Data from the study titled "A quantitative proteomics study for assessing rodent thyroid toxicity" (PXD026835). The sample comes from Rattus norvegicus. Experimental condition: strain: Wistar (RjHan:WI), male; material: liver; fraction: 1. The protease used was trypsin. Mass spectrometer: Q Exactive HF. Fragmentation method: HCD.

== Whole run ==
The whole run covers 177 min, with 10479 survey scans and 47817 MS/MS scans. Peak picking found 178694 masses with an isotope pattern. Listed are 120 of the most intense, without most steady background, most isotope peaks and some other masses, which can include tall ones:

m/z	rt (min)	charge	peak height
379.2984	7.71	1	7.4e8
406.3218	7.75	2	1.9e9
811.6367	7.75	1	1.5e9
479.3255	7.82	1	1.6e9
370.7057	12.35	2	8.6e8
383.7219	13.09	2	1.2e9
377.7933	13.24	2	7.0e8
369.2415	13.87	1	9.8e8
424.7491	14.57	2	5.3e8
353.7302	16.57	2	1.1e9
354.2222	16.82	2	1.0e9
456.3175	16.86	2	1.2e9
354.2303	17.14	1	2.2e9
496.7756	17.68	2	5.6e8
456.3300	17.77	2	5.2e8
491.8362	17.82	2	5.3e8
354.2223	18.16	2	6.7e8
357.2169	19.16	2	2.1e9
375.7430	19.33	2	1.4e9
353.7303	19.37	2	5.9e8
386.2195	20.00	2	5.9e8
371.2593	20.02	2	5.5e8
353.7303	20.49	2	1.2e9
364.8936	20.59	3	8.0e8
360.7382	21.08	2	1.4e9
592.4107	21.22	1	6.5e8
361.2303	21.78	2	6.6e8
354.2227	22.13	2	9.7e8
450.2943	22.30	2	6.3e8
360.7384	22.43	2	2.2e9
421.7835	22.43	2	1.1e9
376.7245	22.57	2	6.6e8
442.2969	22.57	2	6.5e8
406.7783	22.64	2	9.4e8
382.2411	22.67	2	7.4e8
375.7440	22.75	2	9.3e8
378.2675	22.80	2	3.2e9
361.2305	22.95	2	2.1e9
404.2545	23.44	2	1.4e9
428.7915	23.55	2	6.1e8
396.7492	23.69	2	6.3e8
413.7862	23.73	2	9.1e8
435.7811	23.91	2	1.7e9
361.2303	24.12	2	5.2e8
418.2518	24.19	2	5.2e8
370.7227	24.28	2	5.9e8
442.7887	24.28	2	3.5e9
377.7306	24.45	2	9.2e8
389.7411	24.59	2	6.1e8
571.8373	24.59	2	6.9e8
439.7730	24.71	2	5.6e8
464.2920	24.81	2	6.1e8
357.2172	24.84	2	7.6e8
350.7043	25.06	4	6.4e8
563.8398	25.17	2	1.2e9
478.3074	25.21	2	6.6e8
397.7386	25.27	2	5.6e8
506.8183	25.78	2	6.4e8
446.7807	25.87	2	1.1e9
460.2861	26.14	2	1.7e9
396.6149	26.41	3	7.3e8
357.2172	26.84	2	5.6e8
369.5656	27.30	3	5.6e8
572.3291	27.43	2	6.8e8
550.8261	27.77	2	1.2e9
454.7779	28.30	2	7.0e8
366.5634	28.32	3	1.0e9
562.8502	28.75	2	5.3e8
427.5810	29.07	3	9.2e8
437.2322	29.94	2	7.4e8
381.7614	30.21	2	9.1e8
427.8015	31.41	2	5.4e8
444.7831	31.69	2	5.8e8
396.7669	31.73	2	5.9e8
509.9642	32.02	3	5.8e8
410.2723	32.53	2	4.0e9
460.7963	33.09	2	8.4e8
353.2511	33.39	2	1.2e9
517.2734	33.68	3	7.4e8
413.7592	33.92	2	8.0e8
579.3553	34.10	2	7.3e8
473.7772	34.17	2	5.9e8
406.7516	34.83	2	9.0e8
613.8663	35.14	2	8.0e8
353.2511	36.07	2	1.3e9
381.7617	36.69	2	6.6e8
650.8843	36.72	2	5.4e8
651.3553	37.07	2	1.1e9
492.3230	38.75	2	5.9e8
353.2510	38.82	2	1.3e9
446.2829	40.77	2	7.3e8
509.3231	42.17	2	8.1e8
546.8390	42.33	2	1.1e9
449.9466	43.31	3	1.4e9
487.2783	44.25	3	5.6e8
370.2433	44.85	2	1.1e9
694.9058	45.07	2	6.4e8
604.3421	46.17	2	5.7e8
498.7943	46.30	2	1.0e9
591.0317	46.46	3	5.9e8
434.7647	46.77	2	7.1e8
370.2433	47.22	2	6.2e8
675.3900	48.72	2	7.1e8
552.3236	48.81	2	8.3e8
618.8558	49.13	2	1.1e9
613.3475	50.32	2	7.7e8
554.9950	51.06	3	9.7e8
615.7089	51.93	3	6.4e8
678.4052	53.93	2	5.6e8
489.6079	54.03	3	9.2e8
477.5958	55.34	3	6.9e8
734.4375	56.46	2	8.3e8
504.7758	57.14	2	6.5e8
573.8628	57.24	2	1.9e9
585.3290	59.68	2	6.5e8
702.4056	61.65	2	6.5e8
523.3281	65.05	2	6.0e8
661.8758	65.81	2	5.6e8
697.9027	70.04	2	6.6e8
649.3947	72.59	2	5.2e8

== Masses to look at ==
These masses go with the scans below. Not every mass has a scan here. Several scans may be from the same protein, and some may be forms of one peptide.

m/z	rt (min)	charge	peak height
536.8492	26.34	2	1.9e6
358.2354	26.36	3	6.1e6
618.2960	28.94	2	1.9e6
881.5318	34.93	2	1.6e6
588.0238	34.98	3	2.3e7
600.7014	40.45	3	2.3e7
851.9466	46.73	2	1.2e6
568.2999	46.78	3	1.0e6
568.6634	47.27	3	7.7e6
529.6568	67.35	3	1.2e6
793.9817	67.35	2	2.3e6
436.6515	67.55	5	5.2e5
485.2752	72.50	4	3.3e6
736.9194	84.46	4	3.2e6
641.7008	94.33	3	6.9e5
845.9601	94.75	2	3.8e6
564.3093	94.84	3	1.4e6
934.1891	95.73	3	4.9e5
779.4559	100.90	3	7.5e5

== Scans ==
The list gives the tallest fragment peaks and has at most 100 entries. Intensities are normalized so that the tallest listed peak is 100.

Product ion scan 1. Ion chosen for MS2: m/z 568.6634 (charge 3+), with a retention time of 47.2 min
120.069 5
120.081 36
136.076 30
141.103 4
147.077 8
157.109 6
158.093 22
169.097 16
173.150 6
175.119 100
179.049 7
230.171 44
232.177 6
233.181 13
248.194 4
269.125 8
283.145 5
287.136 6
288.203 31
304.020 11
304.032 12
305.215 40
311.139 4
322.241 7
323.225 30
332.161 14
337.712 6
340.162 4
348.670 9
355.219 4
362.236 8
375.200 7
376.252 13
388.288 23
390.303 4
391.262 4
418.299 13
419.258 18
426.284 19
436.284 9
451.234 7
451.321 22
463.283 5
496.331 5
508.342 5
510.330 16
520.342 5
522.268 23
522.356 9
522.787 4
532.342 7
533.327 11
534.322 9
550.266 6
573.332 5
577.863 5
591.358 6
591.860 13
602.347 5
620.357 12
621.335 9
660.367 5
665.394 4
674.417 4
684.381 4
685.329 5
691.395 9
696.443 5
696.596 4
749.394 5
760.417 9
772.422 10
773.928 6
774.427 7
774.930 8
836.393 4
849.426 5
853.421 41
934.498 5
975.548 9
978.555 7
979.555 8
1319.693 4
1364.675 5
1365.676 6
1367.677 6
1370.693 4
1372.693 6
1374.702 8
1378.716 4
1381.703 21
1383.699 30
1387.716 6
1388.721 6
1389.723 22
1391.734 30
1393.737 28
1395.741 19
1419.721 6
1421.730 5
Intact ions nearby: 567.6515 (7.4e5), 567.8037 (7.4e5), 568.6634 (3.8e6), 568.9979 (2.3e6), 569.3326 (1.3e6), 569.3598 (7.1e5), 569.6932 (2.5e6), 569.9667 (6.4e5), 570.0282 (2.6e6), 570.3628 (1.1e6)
Ion assignments: 175.119 [y1]; 375.200 [y3]; 522.268 [y4]; 685.329 [y5]; 853.421 [y7]; 419.258 [b1]; 426.284 [b2(2+)]; 510.330 [b4(2+)]; 591.860 [b5(2+)]; 665.394 [b6(2+)]; 157.109 [y1-18]; 158.093 [y1-17]; 287.136 [y2-17]; 836.393 [y7-17]; 391.262 [a1]; 332.161 [int PAY]; 550.266 [int PAYFA]; 120.081 [imm F]; 136.076 [imm Y]; 305.215 [cleaved tag]
ID: (+304.21)-NK(+304.21)PAYFAER, probability 0.99

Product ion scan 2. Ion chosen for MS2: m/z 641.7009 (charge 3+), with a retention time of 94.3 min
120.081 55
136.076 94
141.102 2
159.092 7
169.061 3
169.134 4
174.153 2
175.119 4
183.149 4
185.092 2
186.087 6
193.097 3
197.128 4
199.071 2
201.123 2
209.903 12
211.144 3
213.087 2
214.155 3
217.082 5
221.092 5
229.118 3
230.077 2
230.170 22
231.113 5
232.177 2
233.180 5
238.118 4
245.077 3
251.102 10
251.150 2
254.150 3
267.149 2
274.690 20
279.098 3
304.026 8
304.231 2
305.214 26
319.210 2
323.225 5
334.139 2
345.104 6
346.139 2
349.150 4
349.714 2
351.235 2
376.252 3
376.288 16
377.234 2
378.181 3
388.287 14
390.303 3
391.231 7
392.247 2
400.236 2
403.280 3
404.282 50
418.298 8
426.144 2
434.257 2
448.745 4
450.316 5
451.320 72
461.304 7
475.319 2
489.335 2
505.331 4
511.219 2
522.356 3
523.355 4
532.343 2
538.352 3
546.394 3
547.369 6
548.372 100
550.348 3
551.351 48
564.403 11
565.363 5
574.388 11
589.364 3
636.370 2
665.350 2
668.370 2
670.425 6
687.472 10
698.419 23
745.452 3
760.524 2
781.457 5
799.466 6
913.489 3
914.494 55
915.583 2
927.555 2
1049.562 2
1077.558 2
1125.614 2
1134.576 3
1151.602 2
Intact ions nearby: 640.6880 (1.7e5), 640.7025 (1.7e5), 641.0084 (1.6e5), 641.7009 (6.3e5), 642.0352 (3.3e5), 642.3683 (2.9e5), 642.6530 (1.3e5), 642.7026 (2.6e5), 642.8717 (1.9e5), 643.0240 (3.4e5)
Ion assignments: 451.320 [y1]; 548.372 [y2]; 274.690 [y2(2+)]; 404.282 [b1]; 551.351 [b2]; 698.419 [b3]; 799.466 [b4]; 914.494 [b5]; 1077.558 [b6]; 1134.576 [b7]; 781.457 [b4-18]; 376.288 [a1]; 523.355 [a2]; 670.425 [a3]; 1049.562 [a6]; 183.149 [int IP-28]; 186.087 [int GQ]; 193.097 [int YG-28]; 199.071 [int TD-18]; 211.144 [int IP]; 217.082 [int TD]; 221.092 [int YG]; 251.102 [int DY-28]; 279.098 [int DY]; 349.150 [int YGQ]; 511.219 [int FFTD]; 120.081 [imm F]; 136.076 [imm Y]; 305.214 [cleaved tag]
ID: (+304.21)-VFFTDYGQIPK(+304.21), probability 0.99

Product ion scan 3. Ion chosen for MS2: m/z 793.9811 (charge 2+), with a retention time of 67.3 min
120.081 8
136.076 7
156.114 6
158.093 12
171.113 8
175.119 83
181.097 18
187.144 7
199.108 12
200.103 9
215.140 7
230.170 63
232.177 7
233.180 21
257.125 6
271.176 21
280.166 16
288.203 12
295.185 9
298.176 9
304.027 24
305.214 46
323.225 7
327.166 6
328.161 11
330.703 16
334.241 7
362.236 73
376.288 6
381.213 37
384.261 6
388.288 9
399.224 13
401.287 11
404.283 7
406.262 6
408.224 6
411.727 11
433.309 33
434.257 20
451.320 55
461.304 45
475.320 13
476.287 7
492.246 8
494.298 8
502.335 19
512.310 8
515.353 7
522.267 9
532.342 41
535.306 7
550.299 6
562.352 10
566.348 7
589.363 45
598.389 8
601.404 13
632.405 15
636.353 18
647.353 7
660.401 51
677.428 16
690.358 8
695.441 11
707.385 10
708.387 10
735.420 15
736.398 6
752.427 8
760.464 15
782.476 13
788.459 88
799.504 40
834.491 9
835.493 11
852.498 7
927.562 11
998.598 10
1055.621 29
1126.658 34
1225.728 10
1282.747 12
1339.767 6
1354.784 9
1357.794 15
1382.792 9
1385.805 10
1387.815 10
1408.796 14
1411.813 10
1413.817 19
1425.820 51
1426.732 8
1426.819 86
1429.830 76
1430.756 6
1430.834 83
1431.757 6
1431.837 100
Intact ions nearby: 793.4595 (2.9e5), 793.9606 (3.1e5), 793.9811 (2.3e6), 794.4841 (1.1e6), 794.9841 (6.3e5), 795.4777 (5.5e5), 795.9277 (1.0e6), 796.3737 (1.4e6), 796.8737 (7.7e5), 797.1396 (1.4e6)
Ion assignments: 175.119 [y1]; 288.203 [y2]; 401.287 [y3]; 502.335 [y4]; 601.404 [y5]; 799.504 [y7]; 927.562 [y8]; 998.598 [y9]; 1055.621 [y10]; 1126.658 [y11]; 1225.728 [y12]; 362.236 [b1]; 461.304 [b2]; 532.342 [b3]; 589.363 [b4]; 660.401 [b5]; 788.459 [b6]; 158.093 [y1-17]; 271.176 [y2-17]; 384.261 [y3-17]; 782.476 [y7-17]; 334.241 [a1]; 433.309 [a2]; 632.405 [a5]; 760.464 [a6]; 200.103 [int AGA]; 257.125 [int GAQ]; 280.166 [int PTV-18]; 298.176 [int PTV]; 327.166 [int QPT]; 328.161 [int AGAQ]; 399.224 [int PTVT]; 512.310 [int PTVTL]; 305.214 [cleaved tag]
ID: (+304.21)-GVAGAQPTVTLLR, probability 0.99
Probable second peptide in the scan: (+304.21)-ETTVVWDK(+304.21), 2+, precursor 793.46. Ions: 451.320 [y1]; 535.306 [b2]; 566.348 [y2]; 636.353 [b3]; 735.420 [b4]; 752.427 [y3]; 834.491 [b5]

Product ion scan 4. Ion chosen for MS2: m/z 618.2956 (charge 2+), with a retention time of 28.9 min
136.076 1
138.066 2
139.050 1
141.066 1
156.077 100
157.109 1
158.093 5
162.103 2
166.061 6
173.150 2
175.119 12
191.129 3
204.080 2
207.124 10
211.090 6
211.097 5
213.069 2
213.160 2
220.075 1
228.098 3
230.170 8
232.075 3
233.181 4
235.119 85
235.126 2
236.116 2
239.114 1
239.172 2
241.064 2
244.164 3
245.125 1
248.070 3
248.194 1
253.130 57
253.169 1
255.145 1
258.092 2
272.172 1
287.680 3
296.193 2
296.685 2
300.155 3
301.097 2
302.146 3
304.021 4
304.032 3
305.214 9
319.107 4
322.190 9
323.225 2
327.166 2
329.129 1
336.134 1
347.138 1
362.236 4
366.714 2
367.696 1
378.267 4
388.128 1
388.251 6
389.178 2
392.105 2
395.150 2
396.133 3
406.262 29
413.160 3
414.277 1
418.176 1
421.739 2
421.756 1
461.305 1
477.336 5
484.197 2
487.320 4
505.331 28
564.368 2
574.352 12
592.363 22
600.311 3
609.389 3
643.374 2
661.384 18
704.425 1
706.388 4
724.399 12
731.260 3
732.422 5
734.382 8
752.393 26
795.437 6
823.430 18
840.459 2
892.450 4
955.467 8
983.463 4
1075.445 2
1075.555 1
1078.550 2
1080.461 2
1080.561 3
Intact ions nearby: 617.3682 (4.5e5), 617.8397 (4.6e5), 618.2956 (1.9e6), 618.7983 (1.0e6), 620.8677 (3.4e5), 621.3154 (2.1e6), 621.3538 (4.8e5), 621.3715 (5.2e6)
Ion assignments: 156.077 [y1]; 253.130 [y2]; 413.160 [y3]; 484.197 [y4]; 731.260 [y6]; 406.262 [b1]; 505.331 [b2]; 592.363 [b3]; 752.393 [b4]; 823.430 [b5]; 983.463 [b6]; 138.066 [y1-18]; 235.119 [y2-18]; 395.150 [y3-18]; 487.320 [b2-18]; 574.352 [b3-18]; 734.382 [b4-18]; 378.267 [a1]; 477.336 [a2]; 564.368 [a3]; 724.399 [a4]; 795.437 [a5]; 955.467 [a6]; 204.080 [int C(+57.02)A-28]; 220.075 [int SC(+57.02)-28]; 232.075 [int C(+57.02)A]; 248.070 [int SC(+57.02)]; 258.092 [int C(+57.02)P]; 301.097 [int SC(+57.02)A-18]; 319.107 [int SC(+57.02)A]; 329.129 [int AC(+57.02)P]; 347.138 [int VSC(+57.02)]; 392.105 [int C(+57.02)AC(+57.02)]; 418.176 [int VSC(+57.02)A]; 305.214 [cleaved tag]
ID: (+304.21)-TVSC(+57.02)AC(+57.02)PH, probability 0.99

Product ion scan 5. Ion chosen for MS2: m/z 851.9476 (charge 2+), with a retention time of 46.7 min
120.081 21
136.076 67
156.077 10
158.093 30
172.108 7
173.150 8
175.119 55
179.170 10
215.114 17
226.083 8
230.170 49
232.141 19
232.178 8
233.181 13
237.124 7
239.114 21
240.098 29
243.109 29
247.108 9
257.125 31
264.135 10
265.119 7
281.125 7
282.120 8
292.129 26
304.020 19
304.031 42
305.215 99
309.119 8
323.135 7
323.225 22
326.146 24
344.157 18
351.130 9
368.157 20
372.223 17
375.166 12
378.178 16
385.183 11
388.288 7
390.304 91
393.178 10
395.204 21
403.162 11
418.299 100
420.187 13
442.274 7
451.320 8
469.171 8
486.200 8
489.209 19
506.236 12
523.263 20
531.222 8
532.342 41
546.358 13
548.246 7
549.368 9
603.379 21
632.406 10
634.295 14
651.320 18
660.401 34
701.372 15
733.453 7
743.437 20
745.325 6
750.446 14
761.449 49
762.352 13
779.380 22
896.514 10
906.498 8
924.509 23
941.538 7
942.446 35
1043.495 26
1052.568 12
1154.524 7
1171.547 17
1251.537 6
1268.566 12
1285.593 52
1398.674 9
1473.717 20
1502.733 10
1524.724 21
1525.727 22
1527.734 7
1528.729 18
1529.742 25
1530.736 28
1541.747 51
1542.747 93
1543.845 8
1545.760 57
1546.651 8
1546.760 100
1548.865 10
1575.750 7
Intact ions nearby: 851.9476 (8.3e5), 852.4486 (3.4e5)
Ion assignments: 175.119 [y1]; 232.141 [y2]; 395.204 [y3]; 523.263 [y4]; 651.320 [y5]; 779.380 [y6]; 942.446 [y7]; 1043.495 [y8]; 1171.547 [y9]; 1285.593 [y10]; 418.299 [b1]; 532.342 [b2]; 660.401 [b3]; 761.449 [b4]; 924.509 [b5]; 1052.568 [b6]; 158.093 [y1-17]; 215.114 [y2-17]; 378.178 [y3-17]; 506.236 [y4-17]; 634.295 [y5-17]; 762.352 [y6-17]; 1154.524 [y9-17]; 1268.566 [y10-17]; 743.437 [b4-18]; 906.498 [b5-18]; 390.304 [a1]; 632.406 [a3]; 733.453 [a4]; 896.514 [a5]; 326.146 [int NQT-18]; 344.157 [int NQT]; 375.166 [int QTY-18]; 385.183 [int QQQ]; 393.178 [int QTY]; 420.187 [int YQQ]; 548.246 [int YQQQ]; 136.076 [imm Y]; 305.215 [cleaved tag]
ID: (+304.21)-INQTYQQQYGR, probability 0.99

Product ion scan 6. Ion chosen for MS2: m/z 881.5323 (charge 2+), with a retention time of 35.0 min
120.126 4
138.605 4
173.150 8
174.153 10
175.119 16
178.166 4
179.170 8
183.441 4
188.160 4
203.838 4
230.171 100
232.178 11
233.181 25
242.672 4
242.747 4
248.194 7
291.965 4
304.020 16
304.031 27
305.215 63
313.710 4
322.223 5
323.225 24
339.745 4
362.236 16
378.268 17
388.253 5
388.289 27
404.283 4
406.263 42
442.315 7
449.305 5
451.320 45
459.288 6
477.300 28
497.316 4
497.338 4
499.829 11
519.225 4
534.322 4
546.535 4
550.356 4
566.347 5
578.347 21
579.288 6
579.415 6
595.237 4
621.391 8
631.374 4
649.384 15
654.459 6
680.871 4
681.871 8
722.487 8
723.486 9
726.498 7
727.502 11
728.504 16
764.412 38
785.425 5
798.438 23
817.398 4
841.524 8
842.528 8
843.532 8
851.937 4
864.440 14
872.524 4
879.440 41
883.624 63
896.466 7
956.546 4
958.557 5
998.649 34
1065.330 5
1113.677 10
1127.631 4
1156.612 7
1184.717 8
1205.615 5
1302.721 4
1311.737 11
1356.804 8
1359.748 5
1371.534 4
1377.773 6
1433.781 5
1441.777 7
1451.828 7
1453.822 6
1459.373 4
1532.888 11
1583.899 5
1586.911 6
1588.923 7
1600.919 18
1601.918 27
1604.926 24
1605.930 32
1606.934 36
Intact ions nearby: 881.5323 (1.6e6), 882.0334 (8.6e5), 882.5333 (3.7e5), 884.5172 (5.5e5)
Ion assignments: 451.320 [y1]; 883.624 [y2]; 998.649 [y3]; 1113.677 [y4]; 1184.717 [y5]; 1356.804 [y7]; 406.263 [b1]; 477.300 [b2]; 578.347 [b3]; 649.384 [b4]; 764.412 [b5]; 879.440 [b6]; 1311.737 [b7]; 459.288 [b2-18]; 631.374 [b4-18]; 378.268 [a1]; 449.305 [a2]; 550.356 [a3]; 621.391 [a4]; 872.524 [precursor-18(2+)]; 305.215 [cleaved tag]
ID: (+304.21)-TATADDK(+304.21)K(+304.21), probability 0.99

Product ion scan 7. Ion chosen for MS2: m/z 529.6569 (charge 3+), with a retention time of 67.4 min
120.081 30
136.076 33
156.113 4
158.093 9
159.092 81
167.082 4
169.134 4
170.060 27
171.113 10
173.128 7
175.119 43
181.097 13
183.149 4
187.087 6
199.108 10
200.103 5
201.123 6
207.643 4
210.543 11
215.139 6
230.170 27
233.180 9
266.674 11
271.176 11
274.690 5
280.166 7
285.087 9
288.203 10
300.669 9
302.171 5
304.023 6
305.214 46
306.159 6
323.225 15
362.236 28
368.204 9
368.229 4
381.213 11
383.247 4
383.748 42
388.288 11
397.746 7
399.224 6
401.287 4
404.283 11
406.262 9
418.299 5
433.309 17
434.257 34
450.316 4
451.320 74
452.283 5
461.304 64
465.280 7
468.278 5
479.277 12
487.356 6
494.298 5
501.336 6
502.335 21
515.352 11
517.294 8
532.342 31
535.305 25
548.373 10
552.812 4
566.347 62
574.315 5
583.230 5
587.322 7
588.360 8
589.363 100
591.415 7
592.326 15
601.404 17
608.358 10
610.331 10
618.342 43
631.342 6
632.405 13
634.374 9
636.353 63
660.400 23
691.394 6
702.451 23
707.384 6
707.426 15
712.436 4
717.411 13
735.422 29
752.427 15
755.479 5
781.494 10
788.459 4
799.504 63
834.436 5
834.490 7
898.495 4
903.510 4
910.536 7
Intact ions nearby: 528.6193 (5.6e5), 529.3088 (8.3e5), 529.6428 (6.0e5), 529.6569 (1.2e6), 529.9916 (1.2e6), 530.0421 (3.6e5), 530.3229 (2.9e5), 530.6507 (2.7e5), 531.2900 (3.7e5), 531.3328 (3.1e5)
The same neutral mass as scan 3, in a different charge state and at about the same time. Recurring here: scan 3's b5, b6, y1, y2, y3, y4, y5 and y7.
Ion assignments: 175.119 [y1]; 288.203 [y2]; 401.287 [y3]; 502.335 [y4]; 601.404 [y5]; 702.451 [y6]; 799.504 [y7]; 362.236 [b1]; 461.304 [b2]; 532.342 [b3]; 589.363 [b4]; 660.400 [b5]; 788.459 [b6]; 158.093 [y1-17]; 271.176 [y2-17]; 781.494 [y7-18]; 910.536 [y8-17]; 433.309 [a2]; 632.405 [a5]; 200.103 [int AGA]; 302.171 [int TVT]; 399.224 [int PTVT]; 305.214 [cleaved tag]
ID: (+304.21)-GVAGAQPTVTLLR, probability 0.99

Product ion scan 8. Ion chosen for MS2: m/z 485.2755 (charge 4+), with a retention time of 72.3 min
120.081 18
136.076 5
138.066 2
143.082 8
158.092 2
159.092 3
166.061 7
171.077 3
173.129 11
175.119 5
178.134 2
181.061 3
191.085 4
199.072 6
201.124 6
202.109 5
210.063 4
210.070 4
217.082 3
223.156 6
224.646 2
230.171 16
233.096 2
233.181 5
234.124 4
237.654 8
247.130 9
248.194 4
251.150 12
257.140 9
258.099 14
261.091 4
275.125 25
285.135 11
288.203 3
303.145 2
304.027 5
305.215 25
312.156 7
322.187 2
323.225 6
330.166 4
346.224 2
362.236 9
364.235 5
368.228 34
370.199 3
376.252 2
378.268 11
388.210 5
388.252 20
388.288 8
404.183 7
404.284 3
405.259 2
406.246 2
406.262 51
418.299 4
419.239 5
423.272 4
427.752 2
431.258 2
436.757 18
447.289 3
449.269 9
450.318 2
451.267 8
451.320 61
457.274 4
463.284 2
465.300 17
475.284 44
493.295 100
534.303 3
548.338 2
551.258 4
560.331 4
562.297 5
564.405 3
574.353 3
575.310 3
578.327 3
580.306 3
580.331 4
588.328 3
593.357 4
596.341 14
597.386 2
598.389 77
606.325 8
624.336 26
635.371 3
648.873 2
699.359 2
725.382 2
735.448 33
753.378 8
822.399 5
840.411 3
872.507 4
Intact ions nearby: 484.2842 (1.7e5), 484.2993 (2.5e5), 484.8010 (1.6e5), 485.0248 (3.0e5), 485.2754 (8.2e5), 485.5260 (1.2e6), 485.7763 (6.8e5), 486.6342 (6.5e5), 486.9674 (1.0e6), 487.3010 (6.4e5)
Ion assignments: 451.320 [y1]; 598.389 [y2]; 735.448 [y3]; 368.228 [y3(2+)]; 872.507 [y4]; 436.757 [y4(2+)]; 593.357 [y7(2+)]; 406.262 [b1]; 493.295 [b2]; 624.336 [b3]; 753.378 [b4]; 840.411 [b5]; 648.873 [y8-18(2+)]; 475.284 [b2-18]; 606.325 [b3-18]; 822.399 [b5-18]; 378.268 [a1]; 465.300 [a2]; 596.341 [a3]; 725.382 [a4]; 173.129 [int SL-28]; 199.072 [int ES-18]; 201.124 [int SL]; 217.082 [int ES]; 223.156 [int IH-28]; 233.096 [int ME-28]; 247.130 [int HH-28]; 251.150 [int IH]; 257.140 [int HF-28]; 261.091 [int ME]; 275.125 [int HH]; 285.135 [int HF]; 312.156 [int ESL-18]; 330.166 [int ESL]; 364.235 [int LIH]; 388.210 [int IHH]; 451.267 [int SLIH]; 120.081 [imm F]; 305.215 [cleaved tag]
ID: (+304.21)-TSMESLIHHFK(+304.21), probability 0.99

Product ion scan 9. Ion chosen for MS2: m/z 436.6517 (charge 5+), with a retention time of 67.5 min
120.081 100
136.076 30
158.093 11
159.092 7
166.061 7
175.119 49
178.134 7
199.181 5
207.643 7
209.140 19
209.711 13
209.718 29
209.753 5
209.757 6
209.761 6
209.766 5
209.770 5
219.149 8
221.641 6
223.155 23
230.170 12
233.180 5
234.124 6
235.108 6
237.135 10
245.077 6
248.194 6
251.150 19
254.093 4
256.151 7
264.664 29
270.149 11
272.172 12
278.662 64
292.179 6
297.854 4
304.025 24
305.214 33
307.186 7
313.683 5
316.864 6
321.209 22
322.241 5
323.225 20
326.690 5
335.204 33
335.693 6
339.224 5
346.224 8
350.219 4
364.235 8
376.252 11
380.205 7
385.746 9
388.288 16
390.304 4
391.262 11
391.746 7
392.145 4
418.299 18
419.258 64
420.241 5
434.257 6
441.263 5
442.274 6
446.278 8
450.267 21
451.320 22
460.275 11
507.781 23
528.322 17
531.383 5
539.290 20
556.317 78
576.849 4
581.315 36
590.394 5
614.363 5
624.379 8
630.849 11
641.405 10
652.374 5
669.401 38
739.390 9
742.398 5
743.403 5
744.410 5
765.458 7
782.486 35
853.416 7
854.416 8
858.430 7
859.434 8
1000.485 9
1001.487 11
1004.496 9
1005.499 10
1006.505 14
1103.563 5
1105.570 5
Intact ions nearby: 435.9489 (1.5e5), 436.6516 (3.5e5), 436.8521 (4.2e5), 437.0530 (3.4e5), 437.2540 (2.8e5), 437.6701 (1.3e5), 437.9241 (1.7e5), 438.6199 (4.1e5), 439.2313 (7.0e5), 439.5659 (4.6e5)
Ion assignments: 175.119 [y1]; 385.746 [y3(2+)]; 450.267 [y4(2+)]; 507.781 [y5(2+)]; 581.315 [y6(2+)]; 630.849 [y7(2+)]; 419.258 [b1]; 556.317 [b2]; 278.662 [b2(2+)]; 669.401 [b3]; 335.204 [b3(2+)]; 782.486 [b4]; 391.746 [b4(2+)]; 460.275 [b5(2+)]; 307.186 [b5(3+)]; 158.093 [y1-17]; 590.394 [y2-17]; 441.263 [y4-18(2+)]; 539.290 [b2-17]; 270.149 [b2-17(2+)]; 652.374 [b3-17]; 326.690 [b3-17(2+)]; 765.458 [b4-17]; 391.262 [a1]; 528.322 [a2]; 641.405 [a3]; 209.140 [int HV-28]; 223.155 [int HL-28]; 237.135 [int HV]; 245.077 [int DE]; 251.150 [int HL]; 350.219 [int LHV]; 364.235 [int HLL]; 392.145 [int FDE]; 120.081 [imm F]; 136.076 [imm Y]; 305.214 [cleaved tag]
ID: (+304.21)-NHLLHVFDEYK(+304.21)R, probability 0.99

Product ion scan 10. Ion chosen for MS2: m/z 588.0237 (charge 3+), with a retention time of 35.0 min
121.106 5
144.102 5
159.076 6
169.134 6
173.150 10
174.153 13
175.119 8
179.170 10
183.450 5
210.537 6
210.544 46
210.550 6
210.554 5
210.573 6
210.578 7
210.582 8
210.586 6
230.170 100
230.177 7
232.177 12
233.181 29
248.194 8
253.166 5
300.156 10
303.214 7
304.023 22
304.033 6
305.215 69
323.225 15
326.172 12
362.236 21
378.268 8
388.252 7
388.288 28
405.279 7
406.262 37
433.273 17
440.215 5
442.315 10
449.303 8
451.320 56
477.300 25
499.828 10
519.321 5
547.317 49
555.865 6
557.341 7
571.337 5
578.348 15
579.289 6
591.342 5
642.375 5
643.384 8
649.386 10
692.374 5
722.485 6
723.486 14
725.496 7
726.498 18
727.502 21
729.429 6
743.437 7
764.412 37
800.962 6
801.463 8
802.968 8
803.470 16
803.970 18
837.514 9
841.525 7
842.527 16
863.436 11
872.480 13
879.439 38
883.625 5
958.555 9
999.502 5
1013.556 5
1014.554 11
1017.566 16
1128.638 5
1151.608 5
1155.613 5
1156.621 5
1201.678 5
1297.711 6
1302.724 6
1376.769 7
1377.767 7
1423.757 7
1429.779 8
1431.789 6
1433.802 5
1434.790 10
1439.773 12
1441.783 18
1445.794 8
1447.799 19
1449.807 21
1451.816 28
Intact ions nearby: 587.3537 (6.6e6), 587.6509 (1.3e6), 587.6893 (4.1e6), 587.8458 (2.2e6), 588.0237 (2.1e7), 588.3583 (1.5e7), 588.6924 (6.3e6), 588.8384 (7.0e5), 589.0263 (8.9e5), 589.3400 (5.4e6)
The same neutral mass as scan 6, in a different charge state and at about the same time. Recurring here: that scan's b1, b2, b3, b4, b5, b6, y1 and y2.
Ion assignments: 451.320 [y1]; 883.625 [y2]; 442.315 [y2(2+)]; 499.828 [y3(2+)]; 557.341 [y4(2+)]; 643.384 [y6(2+)]; 406.262 [b1]; 477.300 [b2]; 578.348 [b3]; 649.386 [b4]; 764.412 [b5]; 879.439 [b6]; 378.268 [a1]; 449.303 [a2]; 305.215 [cleaved tag]
ID: (+304.21)-TATADDK(+304.21)K(+304.21), probability 0.99

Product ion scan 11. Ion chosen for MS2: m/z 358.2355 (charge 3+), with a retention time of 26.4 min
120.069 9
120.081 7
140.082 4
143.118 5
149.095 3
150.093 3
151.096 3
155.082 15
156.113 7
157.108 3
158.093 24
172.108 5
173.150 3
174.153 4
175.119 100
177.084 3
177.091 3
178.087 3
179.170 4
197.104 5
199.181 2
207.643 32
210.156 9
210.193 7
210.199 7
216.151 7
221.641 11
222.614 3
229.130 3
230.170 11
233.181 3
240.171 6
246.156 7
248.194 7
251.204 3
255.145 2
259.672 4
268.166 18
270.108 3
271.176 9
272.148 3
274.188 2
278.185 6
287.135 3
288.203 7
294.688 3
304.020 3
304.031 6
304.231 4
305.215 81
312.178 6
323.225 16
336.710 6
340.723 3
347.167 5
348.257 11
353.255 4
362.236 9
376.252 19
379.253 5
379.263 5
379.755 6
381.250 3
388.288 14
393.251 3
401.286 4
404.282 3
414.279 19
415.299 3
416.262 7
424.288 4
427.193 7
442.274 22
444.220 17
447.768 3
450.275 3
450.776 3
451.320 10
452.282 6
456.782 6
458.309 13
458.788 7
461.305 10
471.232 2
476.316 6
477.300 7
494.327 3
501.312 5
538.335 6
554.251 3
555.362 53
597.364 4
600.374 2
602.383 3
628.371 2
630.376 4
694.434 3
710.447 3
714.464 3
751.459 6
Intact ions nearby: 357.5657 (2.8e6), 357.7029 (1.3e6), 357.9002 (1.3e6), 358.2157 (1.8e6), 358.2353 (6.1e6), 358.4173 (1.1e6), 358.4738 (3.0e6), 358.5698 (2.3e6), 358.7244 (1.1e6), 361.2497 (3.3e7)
Ion assignments: 175.119 [y1]; 288.203 [y2]; 401.286 [y3]; 458.309 [y4]; 555.362 [y5]; 278.185 [y5(2+)]; 362.236 [b1]; 259.672 [b2(2+)]; 336.710 [b4(2+)]; 393.251 [b5(2+)]; 157.108 [y1-18]; 158.093 [y1-17]; 271.176 [y2-17]; 538.335 [y5-17]; 694.434 [y6-17]; 501.312 [b2-17]; 268.166 [int PGI]; 381.250 [int PGII]; 305.215 [cleaved tag]
ID: (+304.21)-GRPGIIR, probability 0.99

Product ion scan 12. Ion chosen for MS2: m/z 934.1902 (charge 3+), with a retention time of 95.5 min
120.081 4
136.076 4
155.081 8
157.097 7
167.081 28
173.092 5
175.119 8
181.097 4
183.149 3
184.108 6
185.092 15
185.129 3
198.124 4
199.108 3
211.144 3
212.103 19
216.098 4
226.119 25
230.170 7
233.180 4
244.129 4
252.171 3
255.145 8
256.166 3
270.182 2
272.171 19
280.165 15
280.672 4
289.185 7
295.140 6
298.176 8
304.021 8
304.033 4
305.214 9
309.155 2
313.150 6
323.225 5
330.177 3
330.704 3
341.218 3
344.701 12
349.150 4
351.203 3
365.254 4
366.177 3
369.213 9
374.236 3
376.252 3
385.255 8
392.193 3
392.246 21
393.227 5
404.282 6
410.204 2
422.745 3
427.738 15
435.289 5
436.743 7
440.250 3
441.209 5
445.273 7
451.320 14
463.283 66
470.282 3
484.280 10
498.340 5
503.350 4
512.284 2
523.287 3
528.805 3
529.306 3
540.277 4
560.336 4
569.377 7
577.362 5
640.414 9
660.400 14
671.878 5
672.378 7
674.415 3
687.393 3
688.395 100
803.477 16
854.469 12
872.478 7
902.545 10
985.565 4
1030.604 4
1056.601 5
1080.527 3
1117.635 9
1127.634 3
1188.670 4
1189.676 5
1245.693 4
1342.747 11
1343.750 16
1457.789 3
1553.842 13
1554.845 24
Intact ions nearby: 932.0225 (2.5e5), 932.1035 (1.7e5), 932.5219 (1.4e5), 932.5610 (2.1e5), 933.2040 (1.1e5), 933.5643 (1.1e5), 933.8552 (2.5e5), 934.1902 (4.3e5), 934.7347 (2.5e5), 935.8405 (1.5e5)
Ion assignments: none
ID: no reliable match

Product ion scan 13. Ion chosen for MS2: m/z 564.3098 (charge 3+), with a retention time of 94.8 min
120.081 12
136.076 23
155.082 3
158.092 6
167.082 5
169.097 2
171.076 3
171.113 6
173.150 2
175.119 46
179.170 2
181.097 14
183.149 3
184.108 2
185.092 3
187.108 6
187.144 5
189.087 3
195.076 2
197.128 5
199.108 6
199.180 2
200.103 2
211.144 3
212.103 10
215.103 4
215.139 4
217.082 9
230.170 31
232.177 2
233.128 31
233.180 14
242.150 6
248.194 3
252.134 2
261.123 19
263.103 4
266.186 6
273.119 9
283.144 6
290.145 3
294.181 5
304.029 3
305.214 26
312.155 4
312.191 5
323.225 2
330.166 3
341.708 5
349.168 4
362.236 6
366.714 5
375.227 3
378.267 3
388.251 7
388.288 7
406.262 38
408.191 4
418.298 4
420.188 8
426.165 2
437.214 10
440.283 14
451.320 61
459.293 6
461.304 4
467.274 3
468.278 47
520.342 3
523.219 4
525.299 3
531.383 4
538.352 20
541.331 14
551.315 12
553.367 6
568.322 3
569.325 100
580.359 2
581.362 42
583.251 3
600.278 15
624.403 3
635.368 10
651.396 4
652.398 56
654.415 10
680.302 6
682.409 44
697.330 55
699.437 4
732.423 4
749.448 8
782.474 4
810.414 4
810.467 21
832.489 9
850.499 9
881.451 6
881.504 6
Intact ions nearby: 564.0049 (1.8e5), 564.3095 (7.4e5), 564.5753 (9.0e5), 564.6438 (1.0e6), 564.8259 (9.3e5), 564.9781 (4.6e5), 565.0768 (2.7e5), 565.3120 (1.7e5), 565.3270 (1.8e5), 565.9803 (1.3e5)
Ion assignments: 175.119 [y1]; 290.145 [y2]; 437.214 [y3]; 600.278 [y4]; 697.330 [y5]; 349.168 [y5(2+)]; 810.414 [y6]; 881.451 [y7]; 406.262 [b1]; 569.325 [b2]; 682.409 [b3]; 810.467 [b4]; 881.504 [b5]; 158.092 [y1-17]; 273.119 [y2-17]; 420.188 [y3-17]; 583.251 [y4-17]; 680.302 [y5-17]; 551.315 [b2-18]; 378.267 [a1]; 541.331 [a2]; 654.415 [a3]; 782.474 [a4]; 183.149 [int LP-28]; 200.103 [int QA]; 211.144 [int LP]; 233.128 [int PY-28]; 242.150 [int LQ]; 261.123 [int PY]; 263.103 [int FD]; 408.191 [int PYF]; 426.165 [int YFD]; 523.219 [int PYFD]; 120.081 [imm F]; 136.076 [imm Y]; 305.214 [cleaved tag]
ID: (+304.21)-TYLQALPYFDR, probability 0.99

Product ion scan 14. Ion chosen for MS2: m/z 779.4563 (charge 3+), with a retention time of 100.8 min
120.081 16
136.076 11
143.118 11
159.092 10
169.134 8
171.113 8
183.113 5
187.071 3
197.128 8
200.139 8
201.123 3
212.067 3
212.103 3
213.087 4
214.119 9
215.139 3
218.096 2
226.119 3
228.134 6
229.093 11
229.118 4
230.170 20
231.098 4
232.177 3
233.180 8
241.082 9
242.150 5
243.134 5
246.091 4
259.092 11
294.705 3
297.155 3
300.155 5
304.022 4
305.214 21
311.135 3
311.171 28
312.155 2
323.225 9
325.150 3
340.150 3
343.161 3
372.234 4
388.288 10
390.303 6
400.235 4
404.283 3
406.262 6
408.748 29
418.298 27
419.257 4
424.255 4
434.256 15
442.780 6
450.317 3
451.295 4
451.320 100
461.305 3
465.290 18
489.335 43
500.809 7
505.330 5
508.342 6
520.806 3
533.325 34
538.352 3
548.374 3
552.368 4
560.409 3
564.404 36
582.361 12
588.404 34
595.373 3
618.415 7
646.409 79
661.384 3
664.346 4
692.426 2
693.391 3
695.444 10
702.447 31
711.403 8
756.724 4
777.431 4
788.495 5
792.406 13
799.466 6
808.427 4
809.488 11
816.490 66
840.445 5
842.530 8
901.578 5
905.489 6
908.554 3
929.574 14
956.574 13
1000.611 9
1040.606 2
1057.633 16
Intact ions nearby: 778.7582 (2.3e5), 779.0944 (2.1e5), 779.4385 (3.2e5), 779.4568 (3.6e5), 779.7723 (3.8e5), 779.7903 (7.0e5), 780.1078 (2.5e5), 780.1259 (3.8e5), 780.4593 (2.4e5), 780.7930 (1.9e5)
Ion assignments: 451.320 [y1]; 564.404 [y2]; 695.444 [y3]; 809.488 [y4]; 908.554 [y5]; 418.298 [b1]; 489.335 [b2]; 588.404 [b3]; 702.447 [b4]; 816.490 [b5]; 929.574 [b6]; 1000.611 [b7]; 1057.633 [b8]; 799.466 [b5-17]; 1040.606 [b8-17]; 390.303 [a1]; 560.409 [a3]; 788.495 [a5]; 901.578 [a6]; 242.150 [int IAG]; 300.155 [int GIE]; 325.150 [int EVN-18]; 343.161 [int EVN]; 305.214 [cleaved tag]
ID: (+304.21)-LAVNNIAGIEEVNMIK(+304.21), probability 0.99

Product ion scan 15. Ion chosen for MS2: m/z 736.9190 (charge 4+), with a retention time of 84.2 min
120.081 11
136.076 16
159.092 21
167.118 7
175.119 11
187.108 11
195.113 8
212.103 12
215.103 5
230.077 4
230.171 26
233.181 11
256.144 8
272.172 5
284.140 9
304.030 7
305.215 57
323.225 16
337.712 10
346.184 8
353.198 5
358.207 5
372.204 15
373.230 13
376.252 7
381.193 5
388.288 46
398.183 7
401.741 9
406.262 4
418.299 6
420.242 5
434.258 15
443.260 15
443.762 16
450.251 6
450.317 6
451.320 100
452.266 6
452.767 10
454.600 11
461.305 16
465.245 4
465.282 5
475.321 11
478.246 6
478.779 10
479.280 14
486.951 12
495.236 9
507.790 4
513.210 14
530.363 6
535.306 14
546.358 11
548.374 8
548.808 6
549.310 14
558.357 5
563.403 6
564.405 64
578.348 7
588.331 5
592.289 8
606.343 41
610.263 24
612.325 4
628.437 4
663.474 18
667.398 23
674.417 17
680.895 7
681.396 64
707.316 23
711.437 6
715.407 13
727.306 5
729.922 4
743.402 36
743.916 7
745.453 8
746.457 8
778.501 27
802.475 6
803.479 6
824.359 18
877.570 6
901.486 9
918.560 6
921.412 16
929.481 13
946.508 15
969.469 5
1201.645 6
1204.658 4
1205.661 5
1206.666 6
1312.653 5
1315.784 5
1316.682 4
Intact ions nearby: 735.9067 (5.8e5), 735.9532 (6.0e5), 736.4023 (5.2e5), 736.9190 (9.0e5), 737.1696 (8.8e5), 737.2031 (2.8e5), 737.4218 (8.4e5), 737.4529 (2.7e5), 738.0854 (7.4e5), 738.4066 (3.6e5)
Ion assignments: 451.320 [y1]; 564.405 [y2]; 663.474 [y3]; 778.501 [y4]; 877.570 [y5]; 743.916 [y10(2+)]; 434.258 [b1]; 535.306 [b2]; 606.343 [b3]; 743.402 [b4]; 372.204 [b4(2+)]; 929.481 [b5]; 465.245 [b5(2+)]; 681.396 [b6(2+)]; 454.600 [b6(3+)]; 729.922 [b7(2+)]; 486.951 [b7(3+)]; 588.331 [b3-18]; 406.262 [a1]; 578.348 [a3]; 715.407 [a4]; 901.486 [a5]; 381.193 [int PPW]; 398.183 [int PWN]; 478.246 [int PPPW]; 495.236 [int PPWN]; 513.210 [int PWND]; 592.289 [int PPPWN]; 610.263 [int PPWND]; 707.316 [int PPPWND]; 727.306 [int PWNDVD]; 159.092 [imm W]; 305.215 [cleaved tag]
ID: (+304.21)-ETAHWK(+304.21)PPPWNDVDVLK(+304.21), probability 0.99

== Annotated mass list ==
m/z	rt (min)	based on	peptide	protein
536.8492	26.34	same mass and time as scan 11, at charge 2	(+304.21)-GRPGIIR	Lrp1
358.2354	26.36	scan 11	(+304.21)-GRPGIIR	Lrp1
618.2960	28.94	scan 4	(+304.21)-TVSC(+57.02)AC(+57.02)PH	Lrp1
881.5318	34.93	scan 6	(+304.21)-TATADDK(+304.21)K(+304.21)	Btf3l4
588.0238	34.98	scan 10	(+304.21)-TATADDK(+304.21)K(+304.21)	Btf3l4
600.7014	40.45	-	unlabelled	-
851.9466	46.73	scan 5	(+304.21)-INQTYQQQYGR	Anxa4
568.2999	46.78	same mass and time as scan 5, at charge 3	(+304.21)-INQTYQQQYGR	Anxa4
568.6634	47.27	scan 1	(+304.21)-NK(+304.21)PAYFAER	Anxa4
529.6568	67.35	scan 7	(+304.21)-GVAGAQPTVTLLR	Lrp1
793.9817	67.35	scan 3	(+304.21)-GVAGAQPTVTLLR	Lrp1
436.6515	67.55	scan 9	(+304.21)-NHLLHVFDEYK(+304.21)R	Anxa4
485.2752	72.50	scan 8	(+304.21)-TSMESLIHHFK(+304.21)	Ndufs2
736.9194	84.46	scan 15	(+304.21)-ETAHWK(+304.21)PPPWNDVDVLK(+304.21)	Ndufs2
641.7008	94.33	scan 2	(+304.21)-VFFTDYGQIPK(+304.21)	Lrp1
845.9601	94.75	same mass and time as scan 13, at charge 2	(+304.21)-TYLQALPYFDR	Ndufs2
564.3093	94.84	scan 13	(+304.21)-TYLQALPYFDR	Ndufs2
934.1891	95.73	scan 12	unlabelled	-
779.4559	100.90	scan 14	(+304.21)-LAVNNIAGIEEVNMIK(+304.21)	Btf3l4

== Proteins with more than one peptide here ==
- Scans 1, 5 and 9: 3 peptides of Annexin A4 (Anxa4, P55260). These scans cover residues 124-134, 203-214 and 245-253 of its 319 residues.
- Scans 2, 3, 4, 7 and 11: 4 peptides of Prolow-density lipoprotein receptor-related protein 1 (Lrp1, G3V928). These scans cover residues 338-348, 534-540, 772-784 and 1561-1568 of its 4545 residues.
- Scans 6, 10 and 14: 2 peptides of Transcription factor BTF3 (Btf3l4, A0ABK0LKW9). These scans cover residues 232-239 and 247-262 of its 359 residues.
- Scans 8, 13 and 15: 3 peptides of NADH dehydrogenase [ubiquinone] iron-sulfur protein 2, mitochondrial (Ndufs2, Q641Y2). These scans cover residues 57-73, 128-138 and 373-383 of its 463 residues.